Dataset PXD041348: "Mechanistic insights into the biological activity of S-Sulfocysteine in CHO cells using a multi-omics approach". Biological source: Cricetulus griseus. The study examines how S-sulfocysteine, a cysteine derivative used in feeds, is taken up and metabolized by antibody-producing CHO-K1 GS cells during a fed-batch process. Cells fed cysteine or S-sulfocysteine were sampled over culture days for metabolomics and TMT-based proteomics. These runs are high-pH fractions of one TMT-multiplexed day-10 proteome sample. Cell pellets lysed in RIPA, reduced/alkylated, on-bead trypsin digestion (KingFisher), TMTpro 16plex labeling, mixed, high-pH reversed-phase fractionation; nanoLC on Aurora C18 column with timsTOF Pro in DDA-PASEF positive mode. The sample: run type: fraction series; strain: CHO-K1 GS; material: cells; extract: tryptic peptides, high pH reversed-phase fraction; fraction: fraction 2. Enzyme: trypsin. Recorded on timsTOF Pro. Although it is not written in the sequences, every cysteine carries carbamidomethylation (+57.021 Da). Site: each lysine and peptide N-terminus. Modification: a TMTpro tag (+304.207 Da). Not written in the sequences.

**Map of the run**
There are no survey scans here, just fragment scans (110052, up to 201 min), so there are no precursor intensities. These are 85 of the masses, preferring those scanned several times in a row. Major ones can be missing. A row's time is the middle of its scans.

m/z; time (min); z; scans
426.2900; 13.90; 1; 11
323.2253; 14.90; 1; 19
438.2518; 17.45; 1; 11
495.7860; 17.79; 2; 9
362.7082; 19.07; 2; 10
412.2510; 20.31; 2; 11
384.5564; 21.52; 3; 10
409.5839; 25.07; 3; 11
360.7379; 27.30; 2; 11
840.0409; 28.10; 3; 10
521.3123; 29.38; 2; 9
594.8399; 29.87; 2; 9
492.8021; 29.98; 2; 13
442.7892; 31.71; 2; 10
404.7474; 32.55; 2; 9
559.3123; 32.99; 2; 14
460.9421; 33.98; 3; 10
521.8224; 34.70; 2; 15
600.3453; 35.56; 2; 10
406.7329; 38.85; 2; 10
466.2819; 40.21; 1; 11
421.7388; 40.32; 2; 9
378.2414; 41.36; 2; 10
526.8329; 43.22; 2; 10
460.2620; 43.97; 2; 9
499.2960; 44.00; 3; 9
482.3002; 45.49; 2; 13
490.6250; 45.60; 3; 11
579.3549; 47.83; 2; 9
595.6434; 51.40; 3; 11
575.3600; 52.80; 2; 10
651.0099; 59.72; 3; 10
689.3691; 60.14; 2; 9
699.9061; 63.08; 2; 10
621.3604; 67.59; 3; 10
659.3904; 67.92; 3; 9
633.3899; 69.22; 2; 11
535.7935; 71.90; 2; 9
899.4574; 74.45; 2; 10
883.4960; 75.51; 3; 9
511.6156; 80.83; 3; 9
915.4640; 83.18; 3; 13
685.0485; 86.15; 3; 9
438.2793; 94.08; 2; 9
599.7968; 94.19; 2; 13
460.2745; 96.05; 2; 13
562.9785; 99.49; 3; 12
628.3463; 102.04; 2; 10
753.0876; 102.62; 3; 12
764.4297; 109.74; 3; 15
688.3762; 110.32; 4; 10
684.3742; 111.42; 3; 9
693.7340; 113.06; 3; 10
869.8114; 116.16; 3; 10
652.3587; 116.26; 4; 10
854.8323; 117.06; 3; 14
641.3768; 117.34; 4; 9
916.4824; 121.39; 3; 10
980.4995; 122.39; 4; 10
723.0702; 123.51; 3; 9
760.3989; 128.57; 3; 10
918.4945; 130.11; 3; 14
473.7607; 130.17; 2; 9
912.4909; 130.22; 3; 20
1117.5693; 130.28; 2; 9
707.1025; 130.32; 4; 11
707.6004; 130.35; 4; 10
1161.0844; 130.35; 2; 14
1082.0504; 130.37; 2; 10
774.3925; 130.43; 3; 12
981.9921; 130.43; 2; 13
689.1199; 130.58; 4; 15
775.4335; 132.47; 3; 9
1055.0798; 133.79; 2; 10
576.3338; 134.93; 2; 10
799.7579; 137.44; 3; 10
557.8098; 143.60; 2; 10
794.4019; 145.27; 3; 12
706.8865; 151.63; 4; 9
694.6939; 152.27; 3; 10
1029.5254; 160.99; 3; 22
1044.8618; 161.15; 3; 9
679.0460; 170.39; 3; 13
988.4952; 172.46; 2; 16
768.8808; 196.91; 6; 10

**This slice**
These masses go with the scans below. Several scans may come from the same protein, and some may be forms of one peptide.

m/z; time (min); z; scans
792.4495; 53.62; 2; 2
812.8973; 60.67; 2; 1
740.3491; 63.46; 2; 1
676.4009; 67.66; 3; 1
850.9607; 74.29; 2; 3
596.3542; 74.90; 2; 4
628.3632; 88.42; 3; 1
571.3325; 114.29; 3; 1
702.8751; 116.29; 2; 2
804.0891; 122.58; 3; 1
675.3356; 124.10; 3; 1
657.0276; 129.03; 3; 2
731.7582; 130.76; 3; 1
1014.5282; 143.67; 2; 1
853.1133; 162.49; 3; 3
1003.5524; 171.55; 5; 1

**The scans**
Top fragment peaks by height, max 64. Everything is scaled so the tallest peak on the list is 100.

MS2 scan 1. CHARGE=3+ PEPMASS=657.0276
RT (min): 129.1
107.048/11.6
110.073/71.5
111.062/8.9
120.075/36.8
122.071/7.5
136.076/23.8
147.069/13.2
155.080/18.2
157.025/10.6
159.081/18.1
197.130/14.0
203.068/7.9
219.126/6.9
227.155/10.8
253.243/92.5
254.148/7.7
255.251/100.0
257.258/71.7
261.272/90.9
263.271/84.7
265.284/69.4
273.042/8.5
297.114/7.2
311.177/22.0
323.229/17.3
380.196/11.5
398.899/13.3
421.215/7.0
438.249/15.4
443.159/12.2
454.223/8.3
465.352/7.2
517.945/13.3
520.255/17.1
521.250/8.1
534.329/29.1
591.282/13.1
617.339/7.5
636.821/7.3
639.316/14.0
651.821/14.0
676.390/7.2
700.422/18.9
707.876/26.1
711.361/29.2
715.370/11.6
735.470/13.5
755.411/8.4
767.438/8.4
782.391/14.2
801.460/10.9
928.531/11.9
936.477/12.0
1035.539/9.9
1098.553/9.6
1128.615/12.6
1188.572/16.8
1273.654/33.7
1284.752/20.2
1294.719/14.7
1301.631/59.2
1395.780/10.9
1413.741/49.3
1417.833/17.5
Interpreted peaks: none made
Top candidate: unassigned

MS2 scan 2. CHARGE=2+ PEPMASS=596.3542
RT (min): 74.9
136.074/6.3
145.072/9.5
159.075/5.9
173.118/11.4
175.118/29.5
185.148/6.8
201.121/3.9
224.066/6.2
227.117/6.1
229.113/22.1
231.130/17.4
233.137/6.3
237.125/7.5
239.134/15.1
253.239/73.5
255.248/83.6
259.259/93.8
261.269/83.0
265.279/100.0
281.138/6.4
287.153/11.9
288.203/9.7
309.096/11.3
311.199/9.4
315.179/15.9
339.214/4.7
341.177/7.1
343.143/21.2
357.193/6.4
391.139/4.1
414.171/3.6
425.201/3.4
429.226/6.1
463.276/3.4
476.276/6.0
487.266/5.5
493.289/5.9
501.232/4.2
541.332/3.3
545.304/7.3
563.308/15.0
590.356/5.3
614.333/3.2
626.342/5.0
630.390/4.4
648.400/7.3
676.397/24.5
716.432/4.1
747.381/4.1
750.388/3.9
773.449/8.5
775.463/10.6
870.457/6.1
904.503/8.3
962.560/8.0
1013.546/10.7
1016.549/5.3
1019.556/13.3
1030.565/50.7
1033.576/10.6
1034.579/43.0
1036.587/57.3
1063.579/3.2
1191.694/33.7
Interpreted peaks: 1191.694 p, 175.118 y1, 676.397 b4, 563.308 b3, 775.463 b5, 288.203 y2, 773.449 y7, 904.503 b6, 545.304 b3-H2O, 648.400 a4, 476.276 b2, 716.432 y6
Top candidate: NGSLVEIR (confidence 85%)
Protein: Large ribosomal subunit protein uL6 (Rpl9, G3ILP4)

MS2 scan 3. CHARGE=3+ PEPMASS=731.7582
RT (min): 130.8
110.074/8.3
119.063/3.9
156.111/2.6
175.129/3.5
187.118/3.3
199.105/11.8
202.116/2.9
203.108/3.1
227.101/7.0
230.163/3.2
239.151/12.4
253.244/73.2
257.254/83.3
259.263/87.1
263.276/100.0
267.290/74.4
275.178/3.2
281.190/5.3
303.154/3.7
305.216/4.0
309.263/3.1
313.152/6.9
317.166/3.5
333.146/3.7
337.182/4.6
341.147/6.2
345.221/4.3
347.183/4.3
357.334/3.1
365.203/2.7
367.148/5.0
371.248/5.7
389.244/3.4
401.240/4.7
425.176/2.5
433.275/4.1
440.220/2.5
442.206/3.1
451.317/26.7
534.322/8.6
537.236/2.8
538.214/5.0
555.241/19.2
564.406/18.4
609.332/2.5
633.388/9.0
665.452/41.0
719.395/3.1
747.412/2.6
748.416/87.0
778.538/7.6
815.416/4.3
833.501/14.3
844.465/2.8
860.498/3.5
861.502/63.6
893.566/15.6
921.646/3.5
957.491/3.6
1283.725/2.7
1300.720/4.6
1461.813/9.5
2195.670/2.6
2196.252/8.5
Interpreted peaks: 748.416 b4, 861.502 b5, 665.452 y3, 451.317 y1, 555.241 internal PENVD, 564.406 y2, 893.566 y5, 633.388 b3, 534.322 b2, 778.538 y4, 341.147 internal PEN, 1300.720 b9, 433.275 b1, 305.216 whole tag, 844.465 b5-NH3
Top candidate: QTVDIPENVDITLK (confidence 99%)
Protein: Large ribosomal subunit protein uL6 (Rpl9, G3ILP4)

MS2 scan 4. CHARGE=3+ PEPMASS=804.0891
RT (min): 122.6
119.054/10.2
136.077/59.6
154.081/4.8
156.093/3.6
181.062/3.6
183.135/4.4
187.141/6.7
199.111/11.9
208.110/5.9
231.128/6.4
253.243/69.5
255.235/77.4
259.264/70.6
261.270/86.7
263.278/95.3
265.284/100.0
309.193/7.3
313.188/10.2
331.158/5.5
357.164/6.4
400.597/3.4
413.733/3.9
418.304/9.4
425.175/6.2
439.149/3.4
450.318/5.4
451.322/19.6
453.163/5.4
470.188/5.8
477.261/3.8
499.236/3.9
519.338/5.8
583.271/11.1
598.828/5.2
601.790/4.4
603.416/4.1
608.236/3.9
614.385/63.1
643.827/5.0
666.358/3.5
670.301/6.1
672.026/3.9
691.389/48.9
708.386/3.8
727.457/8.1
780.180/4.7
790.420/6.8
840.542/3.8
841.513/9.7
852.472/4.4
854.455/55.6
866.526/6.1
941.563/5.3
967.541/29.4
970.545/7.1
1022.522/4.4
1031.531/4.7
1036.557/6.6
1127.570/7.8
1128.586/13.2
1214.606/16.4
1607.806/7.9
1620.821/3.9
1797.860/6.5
Interpreted peaks: 614.385 y2, 136.077 Y immonium, 854.455 b5, 691.389 b4, 967.541 b6, 451.322 y1, 1214.606 b8, 583.271 internal PEENI, 841.513 y4, 418.304 b1, 727.457 y3, 1127.570 b7, 970.545 y5, 519.338 b2, 470.188 internal PEEN, 598.828 y7^2, 477.261 y5-NH3^2
Top candidate: ITGDYLCSPEENIYK (confidence 99%)
Protein: Protein unc-119 homolog A (Unc119, A0A3L7GLR4)

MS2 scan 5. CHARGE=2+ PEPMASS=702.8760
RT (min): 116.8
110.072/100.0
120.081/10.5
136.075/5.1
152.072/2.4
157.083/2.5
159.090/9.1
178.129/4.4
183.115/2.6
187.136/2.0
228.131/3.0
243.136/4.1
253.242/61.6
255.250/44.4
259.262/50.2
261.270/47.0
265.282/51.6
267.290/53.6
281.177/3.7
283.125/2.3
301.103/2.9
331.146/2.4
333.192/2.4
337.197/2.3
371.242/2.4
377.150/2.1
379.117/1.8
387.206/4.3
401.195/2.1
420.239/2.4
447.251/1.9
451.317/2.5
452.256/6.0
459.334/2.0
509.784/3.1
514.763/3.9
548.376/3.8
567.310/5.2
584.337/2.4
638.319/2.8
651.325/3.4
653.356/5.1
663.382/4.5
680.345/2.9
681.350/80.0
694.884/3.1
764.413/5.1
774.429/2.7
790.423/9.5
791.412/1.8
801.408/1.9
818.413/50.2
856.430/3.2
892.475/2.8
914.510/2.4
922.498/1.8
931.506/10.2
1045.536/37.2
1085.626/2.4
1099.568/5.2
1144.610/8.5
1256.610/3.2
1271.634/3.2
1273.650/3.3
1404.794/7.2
Interpreted peaks: 110.072 H immonium, 681.350 b3, 818.413 b4, 1045.536 b6, 120.081 F immonium, 931.506 b5, 1144.610 b7, 567.310 b2, 653.356 a3, 243.136 y2-H2O, 514.763 b6-NH3^2, 1273.650 b8, 1256.610 b8-NH3, 420.239 b1, 401.195 b4-NH3^2
Top candidate: DFNHINVEL (confidence 98%)
Protein: Large ribosomal subunit protein uL6 (Rpl9, G3ILP4)

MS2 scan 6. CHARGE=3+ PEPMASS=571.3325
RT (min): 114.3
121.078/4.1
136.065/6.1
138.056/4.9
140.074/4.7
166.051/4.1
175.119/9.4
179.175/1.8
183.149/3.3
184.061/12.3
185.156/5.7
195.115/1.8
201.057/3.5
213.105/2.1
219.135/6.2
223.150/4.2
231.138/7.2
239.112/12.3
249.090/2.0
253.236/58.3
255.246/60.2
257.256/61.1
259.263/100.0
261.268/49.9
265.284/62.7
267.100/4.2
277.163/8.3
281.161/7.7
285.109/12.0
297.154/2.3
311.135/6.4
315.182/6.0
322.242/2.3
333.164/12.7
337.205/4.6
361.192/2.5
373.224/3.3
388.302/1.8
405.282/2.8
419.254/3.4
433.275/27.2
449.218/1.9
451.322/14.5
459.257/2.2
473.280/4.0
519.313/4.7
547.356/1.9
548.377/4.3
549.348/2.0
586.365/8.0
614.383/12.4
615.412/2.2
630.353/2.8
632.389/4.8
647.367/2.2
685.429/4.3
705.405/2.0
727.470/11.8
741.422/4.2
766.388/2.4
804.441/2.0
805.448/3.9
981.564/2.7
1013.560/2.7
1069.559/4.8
Interpreted peaks: 433.275 b1, 175.119 y1, 586.365 y5, 1069.559 y10, 685.429 y6, 473.280 y4, 405.282 a1, 615.412 a3
Top candidate: QPIGPDDVLGLQR (confidence 90%)
Protein: Protein unc-119 homolog A (Unc119, A0A3L7GLR4)

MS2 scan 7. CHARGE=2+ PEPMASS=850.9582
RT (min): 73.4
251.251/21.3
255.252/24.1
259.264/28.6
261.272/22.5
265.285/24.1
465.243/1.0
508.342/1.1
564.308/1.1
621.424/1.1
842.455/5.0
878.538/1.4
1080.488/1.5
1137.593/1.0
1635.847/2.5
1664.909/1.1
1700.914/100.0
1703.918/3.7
Interpreted peaks: 1700.914 p, 842.455 p-NH3^2, 1080.488 b7, 878.538 y5, 508.342 y2, 564.308 b2, 621.424 y3, 1137.593 y8, 465.243 b1
Top candidate: CVGSDEQLGK (confidence 90%)
Protein: eIF-2-alpha kinase GCN2 (Eif2ak4, A0A8C2LFT9)

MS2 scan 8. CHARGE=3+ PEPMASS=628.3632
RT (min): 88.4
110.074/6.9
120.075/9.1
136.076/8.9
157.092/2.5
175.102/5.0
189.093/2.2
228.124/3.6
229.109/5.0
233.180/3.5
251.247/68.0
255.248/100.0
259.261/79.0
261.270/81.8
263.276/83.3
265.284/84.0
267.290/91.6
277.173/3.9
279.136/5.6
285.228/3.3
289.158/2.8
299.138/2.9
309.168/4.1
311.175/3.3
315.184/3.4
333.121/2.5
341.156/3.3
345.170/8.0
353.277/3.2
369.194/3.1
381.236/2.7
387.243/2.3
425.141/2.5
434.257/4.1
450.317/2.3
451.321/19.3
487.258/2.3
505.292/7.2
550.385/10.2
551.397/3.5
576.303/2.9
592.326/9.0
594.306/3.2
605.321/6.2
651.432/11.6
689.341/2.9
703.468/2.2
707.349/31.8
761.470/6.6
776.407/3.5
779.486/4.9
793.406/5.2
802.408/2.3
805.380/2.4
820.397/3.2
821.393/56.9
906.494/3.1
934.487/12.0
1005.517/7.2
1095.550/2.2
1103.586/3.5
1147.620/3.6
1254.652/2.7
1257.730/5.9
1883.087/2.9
Interpreted peaks: 821.393 b5, 707.349 b4, 451.321 y1, 934.487 b6, 651.432 y3, 550.385 y2, 592.326 b3, 1005.517 b7, 505.292 b2, 761.470 y4-H2O, 779.486 y4, 434.257 b1, 689.341 b4-H2O
Top candidate: EASDNLAVQTVK (confidence 99%)
Protein: eIF-2-alpha kinase GCN2 (Eif2ak4, A0A8C2LFT9)

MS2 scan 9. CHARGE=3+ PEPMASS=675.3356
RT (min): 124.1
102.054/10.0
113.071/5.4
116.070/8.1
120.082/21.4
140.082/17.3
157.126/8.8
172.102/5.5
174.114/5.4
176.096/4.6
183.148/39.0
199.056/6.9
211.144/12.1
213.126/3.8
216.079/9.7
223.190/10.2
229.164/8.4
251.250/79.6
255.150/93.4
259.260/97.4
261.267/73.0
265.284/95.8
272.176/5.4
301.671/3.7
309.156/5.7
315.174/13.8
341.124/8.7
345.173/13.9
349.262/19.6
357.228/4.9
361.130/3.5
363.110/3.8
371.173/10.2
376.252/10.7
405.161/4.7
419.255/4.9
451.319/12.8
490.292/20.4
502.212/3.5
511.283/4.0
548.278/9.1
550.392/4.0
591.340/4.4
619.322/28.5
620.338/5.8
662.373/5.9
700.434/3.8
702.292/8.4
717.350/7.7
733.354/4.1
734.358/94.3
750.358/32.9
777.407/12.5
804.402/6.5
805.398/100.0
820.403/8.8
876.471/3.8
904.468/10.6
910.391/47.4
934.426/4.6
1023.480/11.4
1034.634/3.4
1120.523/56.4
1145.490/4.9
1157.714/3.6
Interpreted peaks: 805.398 b5, 734.358 b4, 255.150 y2-NH3, 1120.523 y9, 910.391 y7, 183.148 internal PL-CO, 750.358 y6, 619.322 y5, 120.082 F immonium, 490.292 b2, 777.407 a5, 211.144 internal PL, 1023.480 y8, 376.252 b1, 904.468 b6, 371.173 internal PLC, 102.054 E immonium, 548.278 y4, 702.292 internal PLCMAE, 717.350 b4-NH3, 272.176 y2, 405.161 internal LCM, 591.340 a3, 876.471 a6, 502.212 internal PLCM
Top candidate: ANEDAVPLCMAEFPR (confidence 99%)
Protein: Alpha-ketoglutarate-dependent dioxygenase FTO (Fto, A0A9J7JG17)

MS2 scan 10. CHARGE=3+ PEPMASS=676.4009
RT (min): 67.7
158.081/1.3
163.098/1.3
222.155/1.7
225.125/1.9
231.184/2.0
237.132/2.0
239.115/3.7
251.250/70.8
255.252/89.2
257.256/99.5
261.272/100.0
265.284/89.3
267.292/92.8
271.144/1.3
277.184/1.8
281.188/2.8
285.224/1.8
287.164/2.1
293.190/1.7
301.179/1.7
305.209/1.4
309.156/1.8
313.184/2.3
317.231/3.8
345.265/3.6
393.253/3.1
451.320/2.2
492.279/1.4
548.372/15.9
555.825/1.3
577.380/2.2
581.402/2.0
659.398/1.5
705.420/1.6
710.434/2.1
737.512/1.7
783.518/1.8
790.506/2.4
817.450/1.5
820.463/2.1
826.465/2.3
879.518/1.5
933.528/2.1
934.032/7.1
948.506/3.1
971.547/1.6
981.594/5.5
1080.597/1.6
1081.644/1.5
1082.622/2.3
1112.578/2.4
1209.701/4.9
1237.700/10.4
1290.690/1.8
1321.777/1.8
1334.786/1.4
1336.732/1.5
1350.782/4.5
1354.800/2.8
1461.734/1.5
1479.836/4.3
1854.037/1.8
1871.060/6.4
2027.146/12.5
Interpreted peaks: 548.372 y2, 1237.700 b5, 981.594 b3, 1209.701 a5, 1350.782 b6, 1479.836 b7, 790.506 y4, 451.320 y1, 1290.690 y8, 737.512 b1, 659.398 y3-H2O
Top candidate: KEDQQLEPK (confidence 90%)
Protein: Stromal membrane-associated protein 1 isoform X3 (Smap1, A0A9J7F6H1)

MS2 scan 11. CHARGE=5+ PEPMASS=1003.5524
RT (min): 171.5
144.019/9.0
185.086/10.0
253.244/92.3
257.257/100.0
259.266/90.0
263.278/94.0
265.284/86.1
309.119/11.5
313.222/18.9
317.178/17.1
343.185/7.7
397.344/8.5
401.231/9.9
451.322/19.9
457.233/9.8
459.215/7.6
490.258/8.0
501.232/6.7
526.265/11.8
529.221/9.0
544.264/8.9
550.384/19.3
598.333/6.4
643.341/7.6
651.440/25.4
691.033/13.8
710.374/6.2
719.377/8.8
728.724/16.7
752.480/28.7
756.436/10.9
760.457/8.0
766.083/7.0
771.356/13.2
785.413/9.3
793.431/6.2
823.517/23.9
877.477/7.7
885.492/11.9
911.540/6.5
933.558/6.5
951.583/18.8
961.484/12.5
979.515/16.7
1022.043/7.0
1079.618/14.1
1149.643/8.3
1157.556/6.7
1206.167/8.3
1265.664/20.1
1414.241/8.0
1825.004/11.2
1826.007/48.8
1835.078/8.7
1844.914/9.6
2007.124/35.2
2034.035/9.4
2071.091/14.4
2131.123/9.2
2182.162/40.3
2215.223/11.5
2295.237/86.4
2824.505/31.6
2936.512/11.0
Interpreted peaks: 1826.007 b12, 2182.162 b36^2, 2824.505 b21, 752.480 y4, 651.440 y3, 823.517 y5, 1265.664 b10, 451.322 y1, 550.384 y2, 951.583 y6, 979.515 b7, 1079.618 y7, 1835.078 y15, 933.558 y6-H2O, 793.431 b5
Top candidate: TGVACSVSQAQKDELILEGNDIELVSNSAALIQQATTVK (confidence 90%)
Protein: Large ribosomal subunit protein uL6 (Rpl9, G3ILP4)

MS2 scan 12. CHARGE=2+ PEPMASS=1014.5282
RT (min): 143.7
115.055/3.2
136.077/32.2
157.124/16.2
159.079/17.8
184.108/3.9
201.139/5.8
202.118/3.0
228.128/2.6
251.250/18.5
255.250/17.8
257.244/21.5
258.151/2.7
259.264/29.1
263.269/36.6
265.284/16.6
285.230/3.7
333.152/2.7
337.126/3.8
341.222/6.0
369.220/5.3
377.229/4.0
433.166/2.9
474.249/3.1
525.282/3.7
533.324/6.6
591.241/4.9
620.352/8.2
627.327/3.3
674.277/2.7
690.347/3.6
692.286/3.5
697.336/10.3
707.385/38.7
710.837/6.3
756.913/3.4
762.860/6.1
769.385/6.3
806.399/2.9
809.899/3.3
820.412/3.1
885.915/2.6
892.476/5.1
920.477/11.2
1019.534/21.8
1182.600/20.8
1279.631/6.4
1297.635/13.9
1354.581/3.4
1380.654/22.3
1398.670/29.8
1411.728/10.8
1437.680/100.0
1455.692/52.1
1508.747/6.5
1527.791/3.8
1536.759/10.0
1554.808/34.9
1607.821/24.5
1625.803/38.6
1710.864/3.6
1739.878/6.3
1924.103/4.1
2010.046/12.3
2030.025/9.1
Interpreted peaks: 1437.680 b11-H2O, 1455.692 b11, 707.385 b4, 1625.803 b13, 136.077 Y immonium, 1398.670 b10, 1380.654 b10-H2O, 1019.534 b7, 1182.600 b8, 1297.635 b9, 1536.759 b12-H2O, 620.352 b3, 533.324 b2, 1279.631 b9-H2O, 591.241 internal PSQYD, 692.286 internal PSQYDT
Top candidate: DLSSPSQYDTGVALTGL (confidence 99%)
Protein: AP-3 complex subunit delta-1 (Ap3d1, G3HFA8)

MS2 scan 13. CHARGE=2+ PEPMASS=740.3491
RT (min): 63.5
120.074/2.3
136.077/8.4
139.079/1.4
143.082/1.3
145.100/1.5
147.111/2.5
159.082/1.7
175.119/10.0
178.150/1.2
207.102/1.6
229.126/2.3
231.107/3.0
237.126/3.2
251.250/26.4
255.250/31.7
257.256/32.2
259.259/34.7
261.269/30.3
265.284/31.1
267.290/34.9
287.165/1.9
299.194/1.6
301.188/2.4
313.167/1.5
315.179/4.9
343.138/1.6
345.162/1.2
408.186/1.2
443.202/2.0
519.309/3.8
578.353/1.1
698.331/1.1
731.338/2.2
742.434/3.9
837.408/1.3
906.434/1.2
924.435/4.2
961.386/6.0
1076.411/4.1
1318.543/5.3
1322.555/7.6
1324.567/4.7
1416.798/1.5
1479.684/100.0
Interpreted peaks: 1479.684 p, 175.119 y1, 136.077 Y immonium, 961.386 y8, 924.435 b6, 1076.411 y9, 519.309 b2, 731.338 p-H2O^2, 837.408 b5, 906.434 b6-H2O, 408.186 y3-NH3
Top candidate: VDSCASMYSR (confidence 90%)
Protein: AP-3 complex subunit delta-1 (Ap3d1, G3HFA8)

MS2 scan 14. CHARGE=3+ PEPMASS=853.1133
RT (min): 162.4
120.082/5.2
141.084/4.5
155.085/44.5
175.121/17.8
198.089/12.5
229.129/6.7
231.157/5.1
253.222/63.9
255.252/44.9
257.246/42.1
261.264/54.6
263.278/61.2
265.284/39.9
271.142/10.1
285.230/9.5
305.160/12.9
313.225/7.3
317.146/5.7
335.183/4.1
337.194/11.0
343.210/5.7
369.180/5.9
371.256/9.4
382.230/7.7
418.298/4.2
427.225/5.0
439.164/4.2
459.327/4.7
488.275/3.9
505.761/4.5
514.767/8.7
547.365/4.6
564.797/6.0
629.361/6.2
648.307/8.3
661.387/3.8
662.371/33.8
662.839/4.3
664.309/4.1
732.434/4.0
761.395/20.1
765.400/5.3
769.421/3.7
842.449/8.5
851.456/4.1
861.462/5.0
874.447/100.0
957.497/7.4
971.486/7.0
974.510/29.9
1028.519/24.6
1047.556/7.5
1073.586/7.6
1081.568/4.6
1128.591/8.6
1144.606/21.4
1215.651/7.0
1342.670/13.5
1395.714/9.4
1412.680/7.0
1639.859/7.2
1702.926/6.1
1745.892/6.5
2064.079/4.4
Interpreted peaks: 874.447 b5, 662.371 b3, 974.510 y8, 1028.519 b7, 1144.606 y10, 761.395 y6, 175.121 y1, 1342.670 b10, 1395.714 b11-H2O, 842.449 y16^2, 648.307 y5, 1073.586 y9, 957.497 y8-NH3, 971.486 b6, 1215.651 y11, 229.129 y2-NH3, 765.400 y14^2, 418.298 b1, 488.275 y4
Top candidate: LEDPDPGVQSAAVNVICELAR (confidence 99%)
Protein: AP-3 complex subunit delta-1 (Ap3d1, G3HFA8)

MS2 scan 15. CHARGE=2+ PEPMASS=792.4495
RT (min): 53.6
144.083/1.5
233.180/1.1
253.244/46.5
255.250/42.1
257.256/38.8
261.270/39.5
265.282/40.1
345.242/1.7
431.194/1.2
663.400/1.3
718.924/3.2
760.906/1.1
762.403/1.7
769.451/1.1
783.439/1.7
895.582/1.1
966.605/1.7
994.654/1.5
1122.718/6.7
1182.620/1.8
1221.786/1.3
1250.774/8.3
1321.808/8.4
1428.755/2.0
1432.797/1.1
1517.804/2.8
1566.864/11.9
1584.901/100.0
Interpreted peaks: 1321.808 b7, 1250.774 b6, 1122.718 b5, 718.924 b8^2, 783.439 p-H2O^2, 994.654 b4, 895.582 b3
Top candidate: KGTVQQADE (confidence 90%)
Protein: Large ribosomal subunit protein uL6 (Rpl9, G3ILP4)

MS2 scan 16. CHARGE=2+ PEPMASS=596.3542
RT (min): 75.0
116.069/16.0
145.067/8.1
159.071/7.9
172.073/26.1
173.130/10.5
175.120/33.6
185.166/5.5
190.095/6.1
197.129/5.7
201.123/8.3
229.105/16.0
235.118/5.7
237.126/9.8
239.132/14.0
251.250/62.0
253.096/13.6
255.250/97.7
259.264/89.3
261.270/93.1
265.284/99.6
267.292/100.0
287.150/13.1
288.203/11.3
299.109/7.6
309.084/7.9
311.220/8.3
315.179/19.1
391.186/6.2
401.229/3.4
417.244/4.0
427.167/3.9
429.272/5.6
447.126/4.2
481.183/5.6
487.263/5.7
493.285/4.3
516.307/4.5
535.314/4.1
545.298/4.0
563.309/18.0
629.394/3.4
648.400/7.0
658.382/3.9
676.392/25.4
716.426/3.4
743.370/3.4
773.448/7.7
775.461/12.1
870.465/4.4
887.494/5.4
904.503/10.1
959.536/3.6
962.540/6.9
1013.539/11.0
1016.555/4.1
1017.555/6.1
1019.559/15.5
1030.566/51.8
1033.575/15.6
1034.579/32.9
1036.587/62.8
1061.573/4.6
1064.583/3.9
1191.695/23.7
The same precursor as scan 2 and at about the same time. The peaks in common include that scan's b3, b4, b5, b6, y1, y2, y6 and y7.
Interpreted peaks: 175.120 y1, 676.392 b4, 1191.695 p, 563.309 b3, 775.461 b5, 288.203 y2, 904.503 b6, 773.448 y7, 648.400 a4, 516.307 y4, 535.314 a3, 545.298 b3-H2O, 417.244 y3, 658.382 b4-H2O, 716.426 y6, 629.394 y5
Top candidate: NGSLVEIR (confidence 90%)
Protein: Large ribosomal subunit protein uL6 (Rpl9, G3ILP4)

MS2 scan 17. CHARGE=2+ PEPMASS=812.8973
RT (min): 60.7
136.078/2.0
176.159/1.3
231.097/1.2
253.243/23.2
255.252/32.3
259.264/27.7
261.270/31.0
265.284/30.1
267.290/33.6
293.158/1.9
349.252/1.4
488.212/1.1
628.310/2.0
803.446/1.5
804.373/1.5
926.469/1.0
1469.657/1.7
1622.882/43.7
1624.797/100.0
Interpreted peaks: 1624.797 p, 136.078 Y immonium, 628.310 b2, 804.373 p-NH3^2, 926.469 y5
Top candidate: YCADCEAK (confidence 90%)
Protein: Stromal membrane-associated protein 1 isoform X3 (Smap1, A0A9J7F6H1)

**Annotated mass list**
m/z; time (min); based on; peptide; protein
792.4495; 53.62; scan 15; KGTVQQADE; Rpl9
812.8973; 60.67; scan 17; YCADCEAK; Smap1
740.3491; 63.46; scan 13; VDSCASMYSR; Ap3d1
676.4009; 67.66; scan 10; KEDQQLEPK; Smap1
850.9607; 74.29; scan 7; CVGSDEQLGK; Eif2ak4
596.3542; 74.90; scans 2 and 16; NGSLVEIR; Rpl9
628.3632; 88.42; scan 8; EASDNLAVQTVK; Eif2ak4
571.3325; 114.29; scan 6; QPIGPDDVLGLQR; Unc119
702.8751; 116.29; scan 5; DFNHINVEL; Rpl9
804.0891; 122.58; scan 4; ITGDYLCSPEENIYK; Unc119
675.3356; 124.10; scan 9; ANEDAVPLCMAEFPR; Fto
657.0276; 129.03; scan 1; unknown; -
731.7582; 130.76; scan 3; QTVDIPENVDITLK; Rpl9
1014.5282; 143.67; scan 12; DLSSPSQYDTGVALTGL; Ap3d1
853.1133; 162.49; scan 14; LEDPDPGVQSAAVNVICELAR; Ap3d1
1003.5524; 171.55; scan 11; TGVACSVSQAQKDELILEGNDIELVSNSAALIQQATTVK; Rpl9

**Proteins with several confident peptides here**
- Scans 2, 3, 5, 11, 15 and 16: 5 peptides of Large ribosomal subunit protein uL6 (Rpl9, G3ILP4). These scans cover residues 8-21, 37-45, 108-115, 130-168 and 184-192 of its 192 residues.
- Scans 4 and 6: 2 peptides of Protein unc-119 homolog A (Unc119, A0A3L7GLR4). These scans cover residues 58-85 of its 240 residues.
- Scans 7 and 8: 2 peptides of eIF-2-alpha kinase GCN2 (Eif2ak4, A0A8C2LFT9). These scans cover residues 285-294 and 1503-1514 of its 1650 residues.
- Scans 10 and 17: 2 peptides of Stromal membrane-associated protein 1 isoform X3 (Smap1, A0A9J7F6H1). These scans cover residues 32-39 and 196-204 of its 467 residues.
- Scans 12, 13 and 14: 3 peptides of AP-3 complex subunit delta-1 (Ap3d1, G3HFA8). These scans cover residues 119-135, 192-212 and 1146-1155 of its 1199 residues.